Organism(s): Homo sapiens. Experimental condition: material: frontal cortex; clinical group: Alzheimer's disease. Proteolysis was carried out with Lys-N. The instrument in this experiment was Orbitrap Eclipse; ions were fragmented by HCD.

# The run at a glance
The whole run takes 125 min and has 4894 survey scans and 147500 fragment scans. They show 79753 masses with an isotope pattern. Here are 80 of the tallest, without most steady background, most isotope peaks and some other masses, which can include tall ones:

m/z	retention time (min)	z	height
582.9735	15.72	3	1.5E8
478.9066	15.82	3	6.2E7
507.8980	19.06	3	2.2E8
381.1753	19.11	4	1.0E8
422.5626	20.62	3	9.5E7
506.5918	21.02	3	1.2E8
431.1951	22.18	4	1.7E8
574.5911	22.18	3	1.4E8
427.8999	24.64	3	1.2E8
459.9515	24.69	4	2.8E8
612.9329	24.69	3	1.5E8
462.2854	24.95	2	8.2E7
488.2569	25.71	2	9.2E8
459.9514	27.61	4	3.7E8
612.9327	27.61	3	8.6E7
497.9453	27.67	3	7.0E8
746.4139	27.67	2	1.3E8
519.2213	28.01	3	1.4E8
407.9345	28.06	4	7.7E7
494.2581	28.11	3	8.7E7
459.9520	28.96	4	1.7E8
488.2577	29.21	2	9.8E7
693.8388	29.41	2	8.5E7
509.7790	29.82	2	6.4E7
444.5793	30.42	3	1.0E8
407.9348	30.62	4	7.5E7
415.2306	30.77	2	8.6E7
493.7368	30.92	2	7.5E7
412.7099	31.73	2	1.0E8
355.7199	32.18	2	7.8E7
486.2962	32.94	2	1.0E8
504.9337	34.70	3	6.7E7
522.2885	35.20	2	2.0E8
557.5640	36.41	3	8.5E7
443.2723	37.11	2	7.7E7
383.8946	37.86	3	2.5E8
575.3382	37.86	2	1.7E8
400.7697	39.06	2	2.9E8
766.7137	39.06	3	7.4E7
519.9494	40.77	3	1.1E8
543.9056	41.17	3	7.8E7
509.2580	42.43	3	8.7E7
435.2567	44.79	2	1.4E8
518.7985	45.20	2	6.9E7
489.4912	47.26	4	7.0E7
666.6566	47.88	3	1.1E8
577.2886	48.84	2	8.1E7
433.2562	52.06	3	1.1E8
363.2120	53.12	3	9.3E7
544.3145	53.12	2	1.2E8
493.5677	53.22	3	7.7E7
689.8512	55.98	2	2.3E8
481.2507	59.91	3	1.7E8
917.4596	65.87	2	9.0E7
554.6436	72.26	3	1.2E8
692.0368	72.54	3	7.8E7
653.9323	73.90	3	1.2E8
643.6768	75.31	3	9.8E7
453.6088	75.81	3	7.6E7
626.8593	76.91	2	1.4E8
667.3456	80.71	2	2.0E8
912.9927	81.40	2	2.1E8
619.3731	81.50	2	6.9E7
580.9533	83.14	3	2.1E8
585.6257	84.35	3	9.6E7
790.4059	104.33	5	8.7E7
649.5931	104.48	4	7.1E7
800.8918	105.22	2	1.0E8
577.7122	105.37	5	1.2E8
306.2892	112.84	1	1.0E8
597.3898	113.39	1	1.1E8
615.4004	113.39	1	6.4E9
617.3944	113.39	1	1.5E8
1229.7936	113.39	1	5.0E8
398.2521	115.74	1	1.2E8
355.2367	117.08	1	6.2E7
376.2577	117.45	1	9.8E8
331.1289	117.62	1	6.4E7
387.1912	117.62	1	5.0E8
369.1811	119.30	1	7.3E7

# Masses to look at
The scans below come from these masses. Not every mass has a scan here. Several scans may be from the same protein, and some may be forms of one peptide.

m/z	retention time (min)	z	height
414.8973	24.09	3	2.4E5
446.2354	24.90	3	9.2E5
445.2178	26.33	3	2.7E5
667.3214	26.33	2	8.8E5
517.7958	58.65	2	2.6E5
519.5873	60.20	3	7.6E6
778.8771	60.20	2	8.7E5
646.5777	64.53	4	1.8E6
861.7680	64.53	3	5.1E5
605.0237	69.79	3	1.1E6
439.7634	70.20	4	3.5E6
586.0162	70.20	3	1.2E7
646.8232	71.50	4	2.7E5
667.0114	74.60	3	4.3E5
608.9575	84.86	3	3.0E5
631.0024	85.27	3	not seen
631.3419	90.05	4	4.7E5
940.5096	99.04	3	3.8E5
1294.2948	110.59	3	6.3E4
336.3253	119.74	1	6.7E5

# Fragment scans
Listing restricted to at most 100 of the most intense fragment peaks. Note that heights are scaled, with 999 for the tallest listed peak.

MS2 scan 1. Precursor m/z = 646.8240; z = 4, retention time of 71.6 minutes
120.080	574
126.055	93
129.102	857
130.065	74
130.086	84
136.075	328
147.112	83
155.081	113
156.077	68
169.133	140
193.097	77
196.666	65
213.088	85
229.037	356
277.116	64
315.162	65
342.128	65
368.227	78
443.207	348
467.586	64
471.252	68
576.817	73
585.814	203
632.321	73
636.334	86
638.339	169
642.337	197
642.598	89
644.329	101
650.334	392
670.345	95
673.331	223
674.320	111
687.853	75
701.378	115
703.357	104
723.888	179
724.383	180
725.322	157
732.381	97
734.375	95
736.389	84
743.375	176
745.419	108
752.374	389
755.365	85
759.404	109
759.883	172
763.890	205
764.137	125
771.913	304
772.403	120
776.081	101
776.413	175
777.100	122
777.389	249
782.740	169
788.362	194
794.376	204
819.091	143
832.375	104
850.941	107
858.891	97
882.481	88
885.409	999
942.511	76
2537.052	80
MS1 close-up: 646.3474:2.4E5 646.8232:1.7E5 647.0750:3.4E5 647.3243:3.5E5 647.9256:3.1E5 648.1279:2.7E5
Best match: KAN(deam)SVRNAVTQEFGPVPDTARYY
Probability correct: 65%
Other contenders: KANSVRN(deam)AVTQEFGPVPDTARYY 20%; none of these 15%
These differ only in where the modification sits.
Protein: Aconitate hydratase, mitochondrial (ACO2, Q99798)
Marked peaks (top candidate): 120.08 = imm. F, 136.08 = imm. Y, 315.16 = b3, 443.21 = y7^2, 576.82 = b11-18^2, 585.81 = b11^2, 650.33 = b12^2, 673.33 = y5, 743.38 = b14-18^2, 752.37 = b14^2, 788.36 = y6, 885.41 = y7

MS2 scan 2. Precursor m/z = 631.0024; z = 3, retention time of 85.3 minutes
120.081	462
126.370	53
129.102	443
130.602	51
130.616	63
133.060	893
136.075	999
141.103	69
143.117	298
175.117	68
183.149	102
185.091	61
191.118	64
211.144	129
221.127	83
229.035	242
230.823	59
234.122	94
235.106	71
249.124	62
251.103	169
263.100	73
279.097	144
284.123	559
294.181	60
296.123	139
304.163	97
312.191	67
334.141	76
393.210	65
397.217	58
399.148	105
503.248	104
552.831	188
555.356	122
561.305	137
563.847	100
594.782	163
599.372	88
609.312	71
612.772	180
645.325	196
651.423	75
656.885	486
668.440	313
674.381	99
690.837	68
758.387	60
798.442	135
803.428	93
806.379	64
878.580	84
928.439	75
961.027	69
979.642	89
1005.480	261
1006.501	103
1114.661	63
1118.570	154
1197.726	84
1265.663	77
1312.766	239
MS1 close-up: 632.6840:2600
Best match: KKQGLLPLTFADPADYN
Probability correct: 99%
Protein: Aconitate hydratase, mitochondrial (ACO2, Q99798)
Marked peaks: 120.08 = imm. F, 129.10 = b2^2, 133.06 = y1, 136.08 = imm. Y, 183.15 = internal-LP-28, 211.14 = internal-LP, 221.13 = internal-TF-28, 249.12 = internal-TF, 279.10 = y2-17, 284.12 = internal-ADP, 294.18 = internal-PLT-18, 296.12 = y2, 312.19 = internal-PLT, 334.14 = internal-FAD, 399.15 = internal-DPAD, 555.36 = b5, 563.85 = b10^2, 599.37 = b11^2, 645.33 = internal-PLTFAD, 651.42 = b6-17, 656.89 = b12^2, 668.44 = b6, 798.44 = b15^2, 878.58 = b8, 979.64 = b9, 1197.73 = b11, 1312.77 = b12

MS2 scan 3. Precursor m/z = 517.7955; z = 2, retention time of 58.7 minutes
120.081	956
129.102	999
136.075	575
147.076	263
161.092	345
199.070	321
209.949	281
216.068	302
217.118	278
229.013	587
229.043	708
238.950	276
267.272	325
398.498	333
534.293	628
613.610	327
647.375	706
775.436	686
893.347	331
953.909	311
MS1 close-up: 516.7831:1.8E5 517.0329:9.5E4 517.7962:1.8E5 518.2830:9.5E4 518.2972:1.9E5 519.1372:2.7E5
Best match: KEYIIQVAA
Probability correct: 90%
Other contenders: TGVYILIGAGA 5%
Another sequence also explains some of the peaks.
Protein: Ciliary neurotrophic factor receptor subunit alpha (CNTFR, P26992)
Marked peaks (top candidate): 136.08 = imm. Y, 161.09 = y2, 534.29 = b4, 647.38 = b5, 775.44 = b6

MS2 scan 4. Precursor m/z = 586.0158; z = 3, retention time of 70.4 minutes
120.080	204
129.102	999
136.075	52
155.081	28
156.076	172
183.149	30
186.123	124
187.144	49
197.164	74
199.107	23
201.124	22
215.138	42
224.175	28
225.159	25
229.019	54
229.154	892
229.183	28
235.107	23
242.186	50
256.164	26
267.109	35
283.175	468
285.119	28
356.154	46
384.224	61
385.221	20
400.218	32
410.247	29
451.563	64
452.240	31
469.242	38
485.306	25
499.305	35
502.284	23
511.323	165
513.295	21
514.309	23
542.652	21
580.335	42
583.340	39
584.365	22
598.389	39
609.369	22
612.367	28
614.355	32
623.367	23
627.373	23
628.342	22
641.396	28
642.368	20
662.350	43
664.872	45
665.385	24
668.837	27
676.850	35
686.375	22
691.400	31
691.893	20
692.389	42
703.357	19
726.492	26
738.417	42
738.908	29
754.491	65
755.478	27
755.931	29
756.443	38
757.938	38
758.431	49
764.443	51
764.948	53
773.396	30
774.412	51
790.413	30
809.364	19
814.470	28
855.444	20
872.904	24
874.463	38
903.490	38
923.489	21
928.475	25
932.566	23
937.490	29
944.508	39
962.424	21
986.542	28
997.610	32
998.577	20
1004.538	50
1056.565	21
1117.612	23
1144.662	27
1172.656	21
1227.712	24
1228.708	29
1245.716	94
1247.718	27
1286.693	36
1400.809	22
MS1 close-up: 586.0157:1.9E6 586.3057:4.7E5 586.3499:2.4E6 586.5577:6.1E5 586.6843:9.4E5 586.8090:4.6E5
Best match: KLTIQGLKDFTPGKPL
Probability correct: 99%
Protein: Aconitate hydratase, mitochondrial (ACO2, Q99798)
Marked peaks: 120.08 = imm. F, 224.18 = b2-18, 225.16 = b2-17, 229.15 = y2, 242.19 = b2, 256.16 = y5^2, 283.18 = internal-PGK, 384.22 = internal-TPGK, 400.22 = internal-TIQG, 499.31 = b9^2, 511.32 = y5, 580.34 = prec-17^3, 584.37 = b5, 612.37 = y6, 614.36 = b11-18^2, 623.37 = b11^2, 641.40 = b6, 691.40 = b13-18^2, 691.89 = b13-17^2, 754.49 = b7, 755.93 = b14-17^2, 757.94 = y14^2, 764.44 = b14^2, 764.95 = b14^2 isotope, 814.47 = y15^2, 874.46 = y8, 997.61 = b9, 1144.66 = b10, 1172.66 = y11, 1227.71 = b11-18, 1228.71 = b11-17, 1245.72 = b11
Another precursor seems to contribute: KKDIIKFLQEHGSDSFLAEH, charge 4, m/z 586.31; its peaks: 156.08 = y1, 285.12 = y2, 356.15 = y3, 469.24 = y4, 485.31 = b4, 598.39 = b5

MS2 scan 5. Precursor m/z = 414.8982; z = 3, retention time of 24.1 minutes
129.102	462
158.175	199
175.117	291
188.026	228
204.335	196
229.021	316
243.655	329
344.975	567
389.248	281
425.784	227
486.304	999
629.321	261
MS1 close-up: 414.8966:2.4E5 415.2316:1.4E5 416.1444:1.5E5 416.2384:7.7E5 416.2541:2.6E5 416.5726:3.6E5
Best match: KQLSGDQPTIR
Probability correct: 90%
Protein: Calcineurin B homologous protein 3 (TESC, Q96BS2)
Marked peaks: 175.12 = y1, 243.66 = y4^2, 389.25 = y3, 486.30 = y4, 629.32 = b6

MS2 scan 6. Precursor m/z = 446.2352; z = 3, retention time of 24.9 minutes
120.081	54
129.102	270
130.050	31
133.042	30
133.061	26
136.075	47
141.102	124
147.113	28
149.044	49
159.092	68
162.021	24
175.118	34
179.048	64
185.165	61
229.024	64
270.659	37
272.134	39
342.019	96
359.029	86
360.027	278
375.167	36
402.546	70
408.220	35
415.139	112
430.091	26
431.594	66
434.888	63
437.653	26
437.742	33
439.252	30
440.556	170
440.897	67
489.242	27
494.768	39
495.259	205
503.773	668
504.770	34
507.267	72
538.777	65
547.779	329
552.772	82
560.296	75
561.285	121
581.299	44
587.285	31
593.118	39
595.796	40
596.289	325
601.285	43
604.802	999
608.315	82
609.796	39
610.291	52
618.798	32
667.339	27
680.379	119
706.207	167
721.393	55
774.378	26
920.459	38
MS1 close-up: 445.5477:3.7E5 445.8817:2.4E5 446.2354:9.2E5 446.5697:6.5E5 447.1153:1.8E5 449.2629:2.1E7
Best match: KSDERLTAFRN
Probability correct: 99%
Protein: NADH dehydrogenase [ubiquinone] 1 beta subcomplex subunit 1 (NDUFB1, O75438)
Marked peaks: 120.08 = imm. F, 133.06 = y1, 272.13 = y2-17, 439.25 = y7^2, 440.56 = prec-17^3, 494.77 = y8-18^2, 495.26 = y8-17^2, 503.77 = y8^2, 507.27 = y4, 552.77 = y9-17^2, 561.29 = y9^2, 595.80 = y10-18^2, 596.29 = y10-17^2, 604.80 = y10^2, 608.32 = y5, 721.39 = y6

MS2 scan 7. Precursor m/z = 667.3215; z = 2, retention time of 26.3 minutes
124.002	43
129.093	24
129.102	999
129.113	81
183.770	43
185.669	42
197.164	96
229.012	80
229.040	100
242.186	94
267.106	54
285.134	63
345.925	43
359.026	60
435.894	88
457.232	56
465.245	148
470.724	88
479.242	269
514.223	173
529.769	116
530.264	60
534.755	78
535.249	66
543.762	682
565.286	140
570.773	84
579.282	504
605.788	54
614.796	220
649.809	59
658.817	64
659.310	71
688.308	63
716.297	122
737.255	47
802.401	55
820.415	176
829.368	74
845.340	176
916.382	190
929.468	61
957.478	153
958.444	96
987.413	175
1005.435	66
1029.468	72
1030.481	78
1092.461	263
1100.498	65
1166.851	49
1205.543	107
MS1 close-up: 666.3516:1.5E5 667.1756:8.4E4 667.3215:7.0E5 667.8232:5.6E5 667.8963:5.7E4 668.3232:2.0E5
Best match: KLSSEQFHEAAS
Probability correct: 99%
Protein: MICOS complex subunit MIC25 (CHCHD6, Q9BRQ6)
Marked peaks: 242.19 = b2, 267.11 = internal-HE, 285.13 = internal-FH, 470.72 = b8-17^2, 479.24 = b8^2, 514.22 = y5, 534.76 = b9-18^2, 535.25 = b9-17^2, 543.76 = b9^2, 570.77 = b10-17^2, 579.28 = b10^2, 605.79 = b11-18^2, 614.80 = b11^2, 658.82 = prec-17^2, 802.40 = b7-18, 820.42 = b7, 957.48 = b8, 987.41 = y9-18, 1005.44 = y9, 1092.46 = y10, 1205.54 = y11

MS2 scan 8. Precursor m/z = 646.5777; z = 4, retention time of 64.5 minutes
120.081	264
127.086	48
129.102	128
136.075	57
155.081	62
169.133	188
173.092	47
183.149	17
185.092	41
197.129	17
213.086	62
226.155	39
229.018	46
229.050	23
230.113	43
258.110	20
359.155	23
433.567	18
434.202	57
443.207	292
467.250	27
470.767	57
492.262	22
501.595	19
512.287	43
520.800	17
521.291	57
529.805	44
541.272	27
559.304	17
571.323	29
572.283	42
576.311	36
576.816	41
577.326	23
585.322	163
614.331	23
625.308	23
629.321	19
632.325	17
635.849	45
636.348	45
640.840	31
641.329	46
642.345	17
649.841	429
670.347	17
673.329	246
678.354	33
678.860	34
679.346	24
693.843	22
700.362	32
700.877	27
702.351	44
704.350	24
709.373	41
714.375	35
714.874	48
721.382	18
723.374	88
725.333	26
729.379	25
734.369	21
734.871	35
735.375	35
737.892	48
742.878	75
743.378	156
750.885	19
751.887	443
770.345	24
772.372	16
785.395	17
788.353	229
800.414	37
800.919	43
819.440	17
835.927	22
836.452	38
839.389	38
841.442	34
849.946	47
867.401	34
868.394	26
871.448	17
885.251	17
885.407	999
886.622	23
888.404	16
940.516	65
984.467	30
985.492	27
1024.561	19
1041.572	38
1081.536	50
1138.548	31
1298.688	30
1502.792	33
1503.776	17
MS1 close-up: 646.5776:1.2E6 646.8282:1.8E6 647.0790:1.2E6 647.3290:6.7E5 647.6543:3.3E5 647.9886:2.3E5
Best match: KANSVRNAVTQEFGPVPDTARYY
Probability correct: 99%
Protein: Aconitate hydratase, mitochondrial (ACO2, Q99798)
Marked peaks: 120.08 = imm. F, 127.09 = internal-GP-28, 136.08 = imm. Y, 155.08 = internal-GP, 169.13 = internal-PV-28, 173.09 = internal-TA, 185.09 = internal-PD-28, 197.13 = internal-PV, 213.09 = internal-PD, 230.11 = internal-TQ, 258.11 = internal-QE, 359.16 = internal-TQE, 433.57 = b12^3, 434.20 = y7-18^2, 443.21 = y7^2, 470.77 = b9^2, 501.60 = b14^3, 512.29 = b10-18^2, 521.29 = b10^2, 541.27 = y9^2, 572.28 = y4, 576.31 = b11-18^2, 576.82 = b11-17^2, 585.32 = b11^2, 640.84 = b12-18^2, 641.33 = b12-17^2, 649.84 = b12^2, 673.33 = y5, 714.38 = b13-18^2, 714.87 = b13-18^2 isotope, 723.37 = b13^2, 742.88 = b14-18^2, 743.38 = b14-17^2, 751.89 = b14^2, 770.35 = y6-18, 788.35 = y6, 800.41 = b15^2, 800.92 = b15^2 isotope, 841.44 = b16-17^2, 849.95 = b16^2, 867.40 = y7-18, 885.41 = y7, 940.52 = b9, 984.47 = y8, 1024.56 = b10-17, 1041.57 = b10, 1081.54 = y9, 1138.55 = y10, 1298.69 = b12

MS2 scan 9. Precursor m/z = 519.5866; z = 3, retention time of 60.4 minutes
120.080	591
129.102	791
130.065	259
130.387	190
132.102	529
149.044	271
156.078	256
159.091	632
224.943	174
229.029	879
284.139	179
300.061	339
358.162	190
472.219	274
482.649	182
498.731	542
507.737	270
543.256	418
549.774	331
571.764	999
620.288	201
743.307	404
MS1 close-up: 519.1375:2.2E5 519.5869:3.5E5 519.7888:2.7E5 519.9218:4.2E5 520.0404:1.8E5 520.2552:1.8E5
Best match: KC(cam)TTDHISAAGPWL
Probability correct: 99%
Protein: Aconitate hydratase, mitochondrial (ACO2, Q99798)
Marked peaks: 132.10 = y1, 159.09 = imm. W, 284.14 = internal-PW, 472.22 = b8^2, 498.73 = b9-18^2, 507.74 = b9^2, 543.26 = b10^2, 571.76 = b11^2, 620.29 = b12^2, 743.31 = b6

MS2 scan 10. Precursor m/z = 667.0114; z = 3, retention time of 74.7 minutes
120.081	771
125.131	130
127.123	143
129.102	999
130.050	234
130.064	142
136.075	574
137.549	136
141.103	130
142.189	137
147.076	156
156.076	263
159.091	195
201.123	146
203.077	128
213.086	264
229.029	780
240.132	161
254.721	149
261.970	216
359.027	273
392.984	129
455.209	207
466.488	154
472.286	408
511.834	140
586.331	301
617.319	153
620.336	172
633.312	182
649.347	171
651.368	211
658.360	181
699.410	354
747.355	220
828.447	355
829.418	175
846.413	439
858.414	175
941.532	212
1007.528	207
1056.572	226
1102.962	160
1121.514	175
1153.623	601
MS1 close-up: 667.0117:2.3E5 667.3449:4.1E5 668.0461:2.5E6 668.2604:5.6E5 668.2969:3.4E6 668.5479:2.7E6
Best match: KENFNNVPDLELNPIRS
Probability correct: 99%
Protein: Calcineurin B homologous protein 3 (TESC, Q96BS2)
Marked peaks: 120.08 = imm. F, 240.13 = b2-18, 472.29 = y4, 586.33 = y5, 699.41 = y6, 747.36 = b6, 828.45 = y7, 846.41 = b7, 941.53 = y8, 1056.57 = y9, 1153.62 = y10

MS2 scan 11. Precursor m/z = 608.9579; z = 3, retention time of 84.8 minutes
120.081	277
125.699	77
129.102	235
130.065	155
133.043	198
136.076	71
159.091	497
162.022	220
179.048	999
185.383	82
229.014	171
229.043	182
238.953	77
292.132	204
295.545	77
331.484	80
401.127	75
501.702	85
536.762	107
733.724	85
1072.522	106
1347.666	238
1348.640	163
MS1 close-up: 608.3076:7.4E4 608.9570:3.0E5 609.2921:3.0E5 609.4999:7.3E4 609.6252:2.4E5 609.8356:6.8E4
Best match: KRSEVEEVDFAGWLC(cam)
Probability correct: 90%
Protein: Dual specificity mitogen-activated protein kinase kinase 2 (MAP2K2, P36507)
Marked peaks: 120.08 = imm. F, 133.04 = imm. C(cam), 159.09 = imm. W, 179.05 = y1, 292.13 = y2, 536.76 = b9^2, 1072.52 = b9

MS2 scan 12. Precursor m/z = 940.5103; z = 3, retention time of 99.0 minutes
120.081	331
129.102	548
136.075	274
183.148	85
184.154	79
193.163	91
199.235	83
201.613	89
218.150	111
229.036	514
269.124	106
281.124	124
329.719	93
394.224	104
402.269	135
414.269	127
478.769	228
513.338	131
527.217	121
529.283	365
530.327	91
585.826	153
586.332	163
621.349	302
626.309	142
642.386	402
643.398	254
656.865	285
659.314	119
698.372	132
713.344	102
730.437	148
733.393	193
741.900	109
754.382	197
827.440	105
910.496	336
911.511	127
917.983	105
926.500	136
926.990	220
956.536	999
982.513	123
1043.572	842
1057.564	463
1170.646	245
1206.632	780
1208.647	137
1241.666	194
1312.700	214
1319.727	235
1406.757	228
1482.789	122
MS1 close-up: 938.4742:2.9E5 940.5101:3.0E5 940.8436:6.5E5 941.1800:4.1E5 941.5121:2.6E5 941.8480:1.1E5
Best match: KVSVVEPGNFIAATSLYSPESIQAIAK
Probability correct: 99%
Protein: D-beta-hydroxybutyrate dehydrogenase, mitochondrial (BDH1, Q02338)
Marked peaks: 120.08 = imm. F, 129.10 = y1-18, 136.08 = imm. Y, 218.15 = y2, 269.12 = internal-PGN, 402.27 = y4, 414.27 = b4, 478.77 = y9^2, 513.34 = b5, 529.28 = b10^2, 530.33 = y5, 585.83 = b11^2, 586.33 = b11^2 isotope, 621.35 = b12^2, 626.31 = internal-PESIQA, 642.39 = b6, 656.87 = b13^2, 698.37 = b14-18^2, 730.44 = y7, 741.90 = b15-18^2, 910.50 = b9, 956.54 = y9, 1043.57 = y10, 1057.56 = b10, 1170.65 = b11, 1206.63 = y11, 1241.67 = b12, 1312.70 = b13, 1319.73 = y12, 1406.76 = y13, 1482.79 = b15-18

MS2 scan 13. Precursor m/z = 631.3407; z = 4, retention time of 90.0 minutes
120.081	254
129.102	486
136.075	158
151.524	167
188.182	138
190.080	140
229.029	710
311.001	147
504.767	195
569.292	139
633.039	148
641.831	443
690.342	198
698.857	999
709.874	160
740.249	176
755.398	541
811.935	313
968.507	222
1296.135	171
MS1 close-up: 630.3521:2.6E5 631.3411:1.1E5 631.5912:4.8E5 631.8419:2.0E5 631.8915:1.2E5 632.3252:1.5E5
Best match: KFRGHLDNISNNLLIGAINIENG
Probability correct: 90%
Protein: Aconitate hydratase, mitochondrial (ACO2, Q99798)
Marked peaks: 120.08 = imm. F, 190.08 = y2, 641.83 = b11^2, 690.34 = b12-17^2, 698.86 = b12^2, 755.40 = b13^2, 811.94 = b14^2, 968.51 = b8

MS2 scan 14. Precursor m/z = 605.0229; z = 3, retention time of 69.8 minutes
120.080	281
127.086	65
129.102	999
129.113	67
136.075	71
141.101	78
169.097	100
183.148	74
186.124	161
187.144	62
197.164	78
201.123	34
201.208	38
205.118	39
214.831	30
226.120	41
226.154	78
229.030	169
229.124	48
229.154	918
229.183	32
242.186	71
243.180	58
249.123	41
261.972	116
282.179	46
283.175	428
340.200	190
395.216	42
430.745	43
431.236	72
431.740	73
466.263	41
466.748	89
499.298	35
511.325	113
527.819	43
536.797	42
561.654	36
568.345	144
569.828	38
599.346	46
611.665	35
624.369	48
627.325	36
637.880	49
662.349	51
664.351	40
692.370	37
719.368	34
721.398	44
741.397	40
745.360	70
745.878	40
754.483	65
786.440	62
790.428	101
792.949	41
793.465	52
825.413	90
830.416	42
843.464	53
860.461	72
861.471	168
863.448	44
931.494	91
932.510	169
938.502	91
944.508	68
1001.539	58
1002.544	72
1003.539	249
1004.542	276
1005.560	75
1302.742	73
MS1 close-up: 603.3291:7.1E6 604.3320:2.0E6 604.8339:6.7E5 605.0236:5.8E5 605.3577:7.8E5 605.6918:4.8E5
Best match: KLTIQGLKD(cam)FTPGKPL
Probability correct: 30%
Other contenders: KLTIQGLKDFTPGK(cam)PL 10%; none of these 60%
These differ only in where the modification sits.
Protein: Aconitate hydratase, mitochondrial (ACO2, Q99798), if the peptide is right
Marked peaks (top candidate): 120.08 = imm. F, 229.15 = y2, 242.19 = b2, 283.18 = internal-PGK, 511.33 = y5, 527.82 = b9^2, 599.35 = prec-17^3, 624.37 = b6-17, 754.48 = b7, 786.44 = y14^2, 792.95 = b14^2, 931.49 = y8, 1302.74 = b11

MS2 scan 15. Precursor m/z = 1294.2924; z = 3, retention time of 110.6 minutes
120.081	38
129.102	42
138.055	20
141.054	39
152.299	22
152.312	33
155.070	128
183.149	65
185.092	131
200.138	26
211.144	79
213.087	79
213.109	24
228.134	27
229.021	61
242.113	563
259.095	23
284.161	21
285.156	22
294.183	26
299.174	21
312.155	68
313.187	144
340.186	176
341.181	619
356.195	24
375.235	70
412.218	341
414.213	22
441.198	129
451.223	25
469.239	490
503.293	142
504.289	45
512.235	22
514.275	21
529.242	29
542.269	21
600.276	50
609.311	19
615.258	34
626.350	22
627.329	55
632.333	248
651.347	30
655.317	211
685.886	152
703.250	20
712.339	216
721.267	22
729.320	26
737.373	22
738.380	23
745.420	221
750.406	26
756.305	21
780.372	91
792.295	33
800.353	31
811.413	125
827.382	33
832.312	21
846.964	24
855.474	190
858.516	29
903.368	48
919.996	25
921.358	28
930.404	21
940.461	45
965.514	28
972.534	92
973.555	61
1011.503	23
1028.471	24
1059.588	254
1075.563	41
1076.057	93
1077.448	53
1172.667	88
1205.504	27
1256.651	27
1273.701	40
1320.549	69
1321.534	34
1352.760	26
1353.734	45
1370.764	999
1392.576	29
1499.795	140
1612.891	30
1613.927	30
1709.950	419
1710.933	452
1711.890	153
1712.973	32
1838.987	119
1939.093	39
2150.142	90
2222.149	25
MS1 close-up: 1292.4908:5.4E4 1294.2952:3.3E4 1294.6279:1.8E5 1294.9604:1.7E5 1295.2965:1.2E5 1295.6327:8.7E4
Best match: (ac)-AAGVAGWGVEAEEFEDAPDVEPLEPTLSNIIEQRSL
Probability correct: 99%
Protein: ATPase GET3 (GET3, O43681)
Marked peaks: 120.08 = imm. F, 183.15 = internal-PL-28, 185.09 = b2, 200.14 = internal-NI-28, 211.14 = internal-PL, 213.09 = internal-PD, 228.13 = internal-NI, 242.11 = b3, 285.16 = internal-GVAG, 312.16 = internal-PDV, 313.19 = a4, 340.19 = internal-EPL, 341.18 = b4, 375.24 = y3, 412.22 = b5, 414.21 = internal-VAGW, 441.20 = internal-PDVE, 451.22 = b6-18, 469.24 = b6, 503.29 = y4, 626.35 = internal-PTLSNI, 627.33 = a7, 632.33 = y5, 655.32 = b7, 685.89 = y12^2, 712.34 = b8, 745.42 = y6, 750.41 = y13^2, 811.41 = b9, 846.96 = y15-17^2, 855.47 = y15^2, 858.52 = y7, 920.00 = y16^2, 940.46 = b10, 972.53 = y8, 1011.50 = b11, 1059.59 = y9, 1075.56 = y19^2, 1076.06 = y19^2 isotope, 1172.67 = y10, 1273.70 = y11, 1352.76 = y12-18, 1353.73 = y12-17, 1370.76 = y12, 1499.80 = y13, 1612.89 = y14, 1709.95 = y15, 1838.99 = y16, 2150.14 = y19

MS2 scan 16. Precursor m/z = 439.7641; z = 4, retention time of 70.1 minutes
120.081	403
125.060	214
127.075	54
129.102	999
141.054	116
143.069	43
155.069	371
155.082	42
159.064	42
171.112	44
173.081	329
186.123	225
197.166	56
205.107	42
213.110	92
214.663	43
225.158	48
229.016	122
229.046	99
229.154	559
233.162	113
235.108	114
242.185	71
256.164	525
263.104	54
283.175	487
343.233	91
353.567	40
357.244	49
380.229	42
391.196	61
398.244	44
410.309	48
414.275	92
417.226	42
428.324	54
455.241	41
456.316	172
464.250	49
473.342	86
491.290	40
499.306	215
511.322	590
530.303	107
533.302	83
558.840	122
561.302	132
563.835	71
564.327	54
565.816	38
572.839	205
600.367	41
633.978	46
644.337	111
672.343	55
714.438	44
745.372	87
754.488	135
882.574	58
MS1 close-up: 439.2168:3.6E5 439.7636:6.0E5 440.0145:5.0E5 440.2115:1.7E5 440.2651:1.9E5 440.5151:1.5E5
The same neutral mass as scan 4, at another charge and at about the same time. Shared peaks include that scan's b2, b7, b9^2, y2, y5 and y5^2.
Best match: KLTIQGLKDFTPGKPL
Probability correct: 99%
Protein: Aconitate hydratase, mitochondrial (ACO2, Q99798)
Marked peaks: 120.08 = imm. F, 225.16 = b2-17, 229.15 = y2, 242.19 = b2, 256.16 = y5^2, 283.18 = internal-PGK, 343.23 = b3, 357.24 = y3, 380.23 = internal-PGKP, 391.20 = internal-KDF, 414.28 = y4, 428.32 = a4, 456.32 = b4, 499.31 = b9^2, 511.32 = y5, 563.84 = b10-18^2, 564.33 = b10-17^2, 572.84 = b10^2, 754.49 = b7, 882.57 = b8

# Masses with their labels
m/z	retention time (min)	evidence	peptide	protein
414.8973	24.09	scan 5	KQLSGDQPTIR	TESC
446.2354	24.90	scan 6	KSDERLTAFRN	NDUFB1
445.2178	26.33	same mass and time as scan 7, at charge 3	KLSSEQFHEAAS	CHCHD6
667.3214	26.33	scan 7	KLSSEQFHEAAS	CHCHD6
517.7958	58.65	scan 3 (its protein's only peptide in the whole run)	KEYIIQVAA	CNTFR (rests on one peptide)
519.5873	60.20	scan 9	KC(cam)TTDHISAAGPWL	ACO2
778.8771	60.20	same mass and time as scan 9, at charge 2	KC(cam)TTDHISAAGPWL	ACO2
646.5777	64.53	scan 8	KANSVRNAVTQEFGPVPDTARYY	ACO2
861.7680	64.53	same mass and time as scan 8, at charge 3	KANSVRNAVTQEFGPVPDTARYY	ACO2
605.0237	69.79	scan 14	KLTIQGLKD(cam)FTPGKPL (only a guess)	ACO2, if the peptide is right
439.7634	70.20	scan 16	KLTIQGLKDFTPGKPL	ACO2
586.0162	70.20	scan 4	KLTIQGLKDFTPGKPL	ACO2
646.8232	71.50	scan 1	KAN(deam)SVRNAVTQEFGPVPDTARYY (site uncertain)	ACO2
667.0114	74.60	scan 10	KENFNNVPDLELNPIRS	TESC
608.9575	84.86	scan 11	KRSEVEEVDFAGWLC(cam)	MAP2K2
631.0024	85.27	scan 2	KKQGLLPLTFADPADYN	ACO2
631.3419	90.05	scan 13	KFRGHLDNISNNLLIGAINIENG	ACO2
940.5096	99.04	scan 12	KVSVVEPGNFIAATSLYSPESIQAIAK	BDH1
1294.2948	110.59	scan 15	(ac)-AAGVAGWGVEAEEFEDAPDVEPLEPTLSNIIEQRSL	GET3
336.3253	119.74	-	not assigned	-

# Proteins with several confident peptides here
- Scans 1, 2, 4, 8, 9, 13 and 16: 5 peptides of Aconitate hydratase, mitochondrial (ACO2, Q99798). These scans cover residues 591-650, 700-716 and 723-738 of its 780 residues. Scan 14 may belong here too.
- Scans 5 and 10: 2 peptides of Calcineurin B homologous protein 3 (TESC, Q96BS2). These scans cover residues 33-60 of its 214 residues.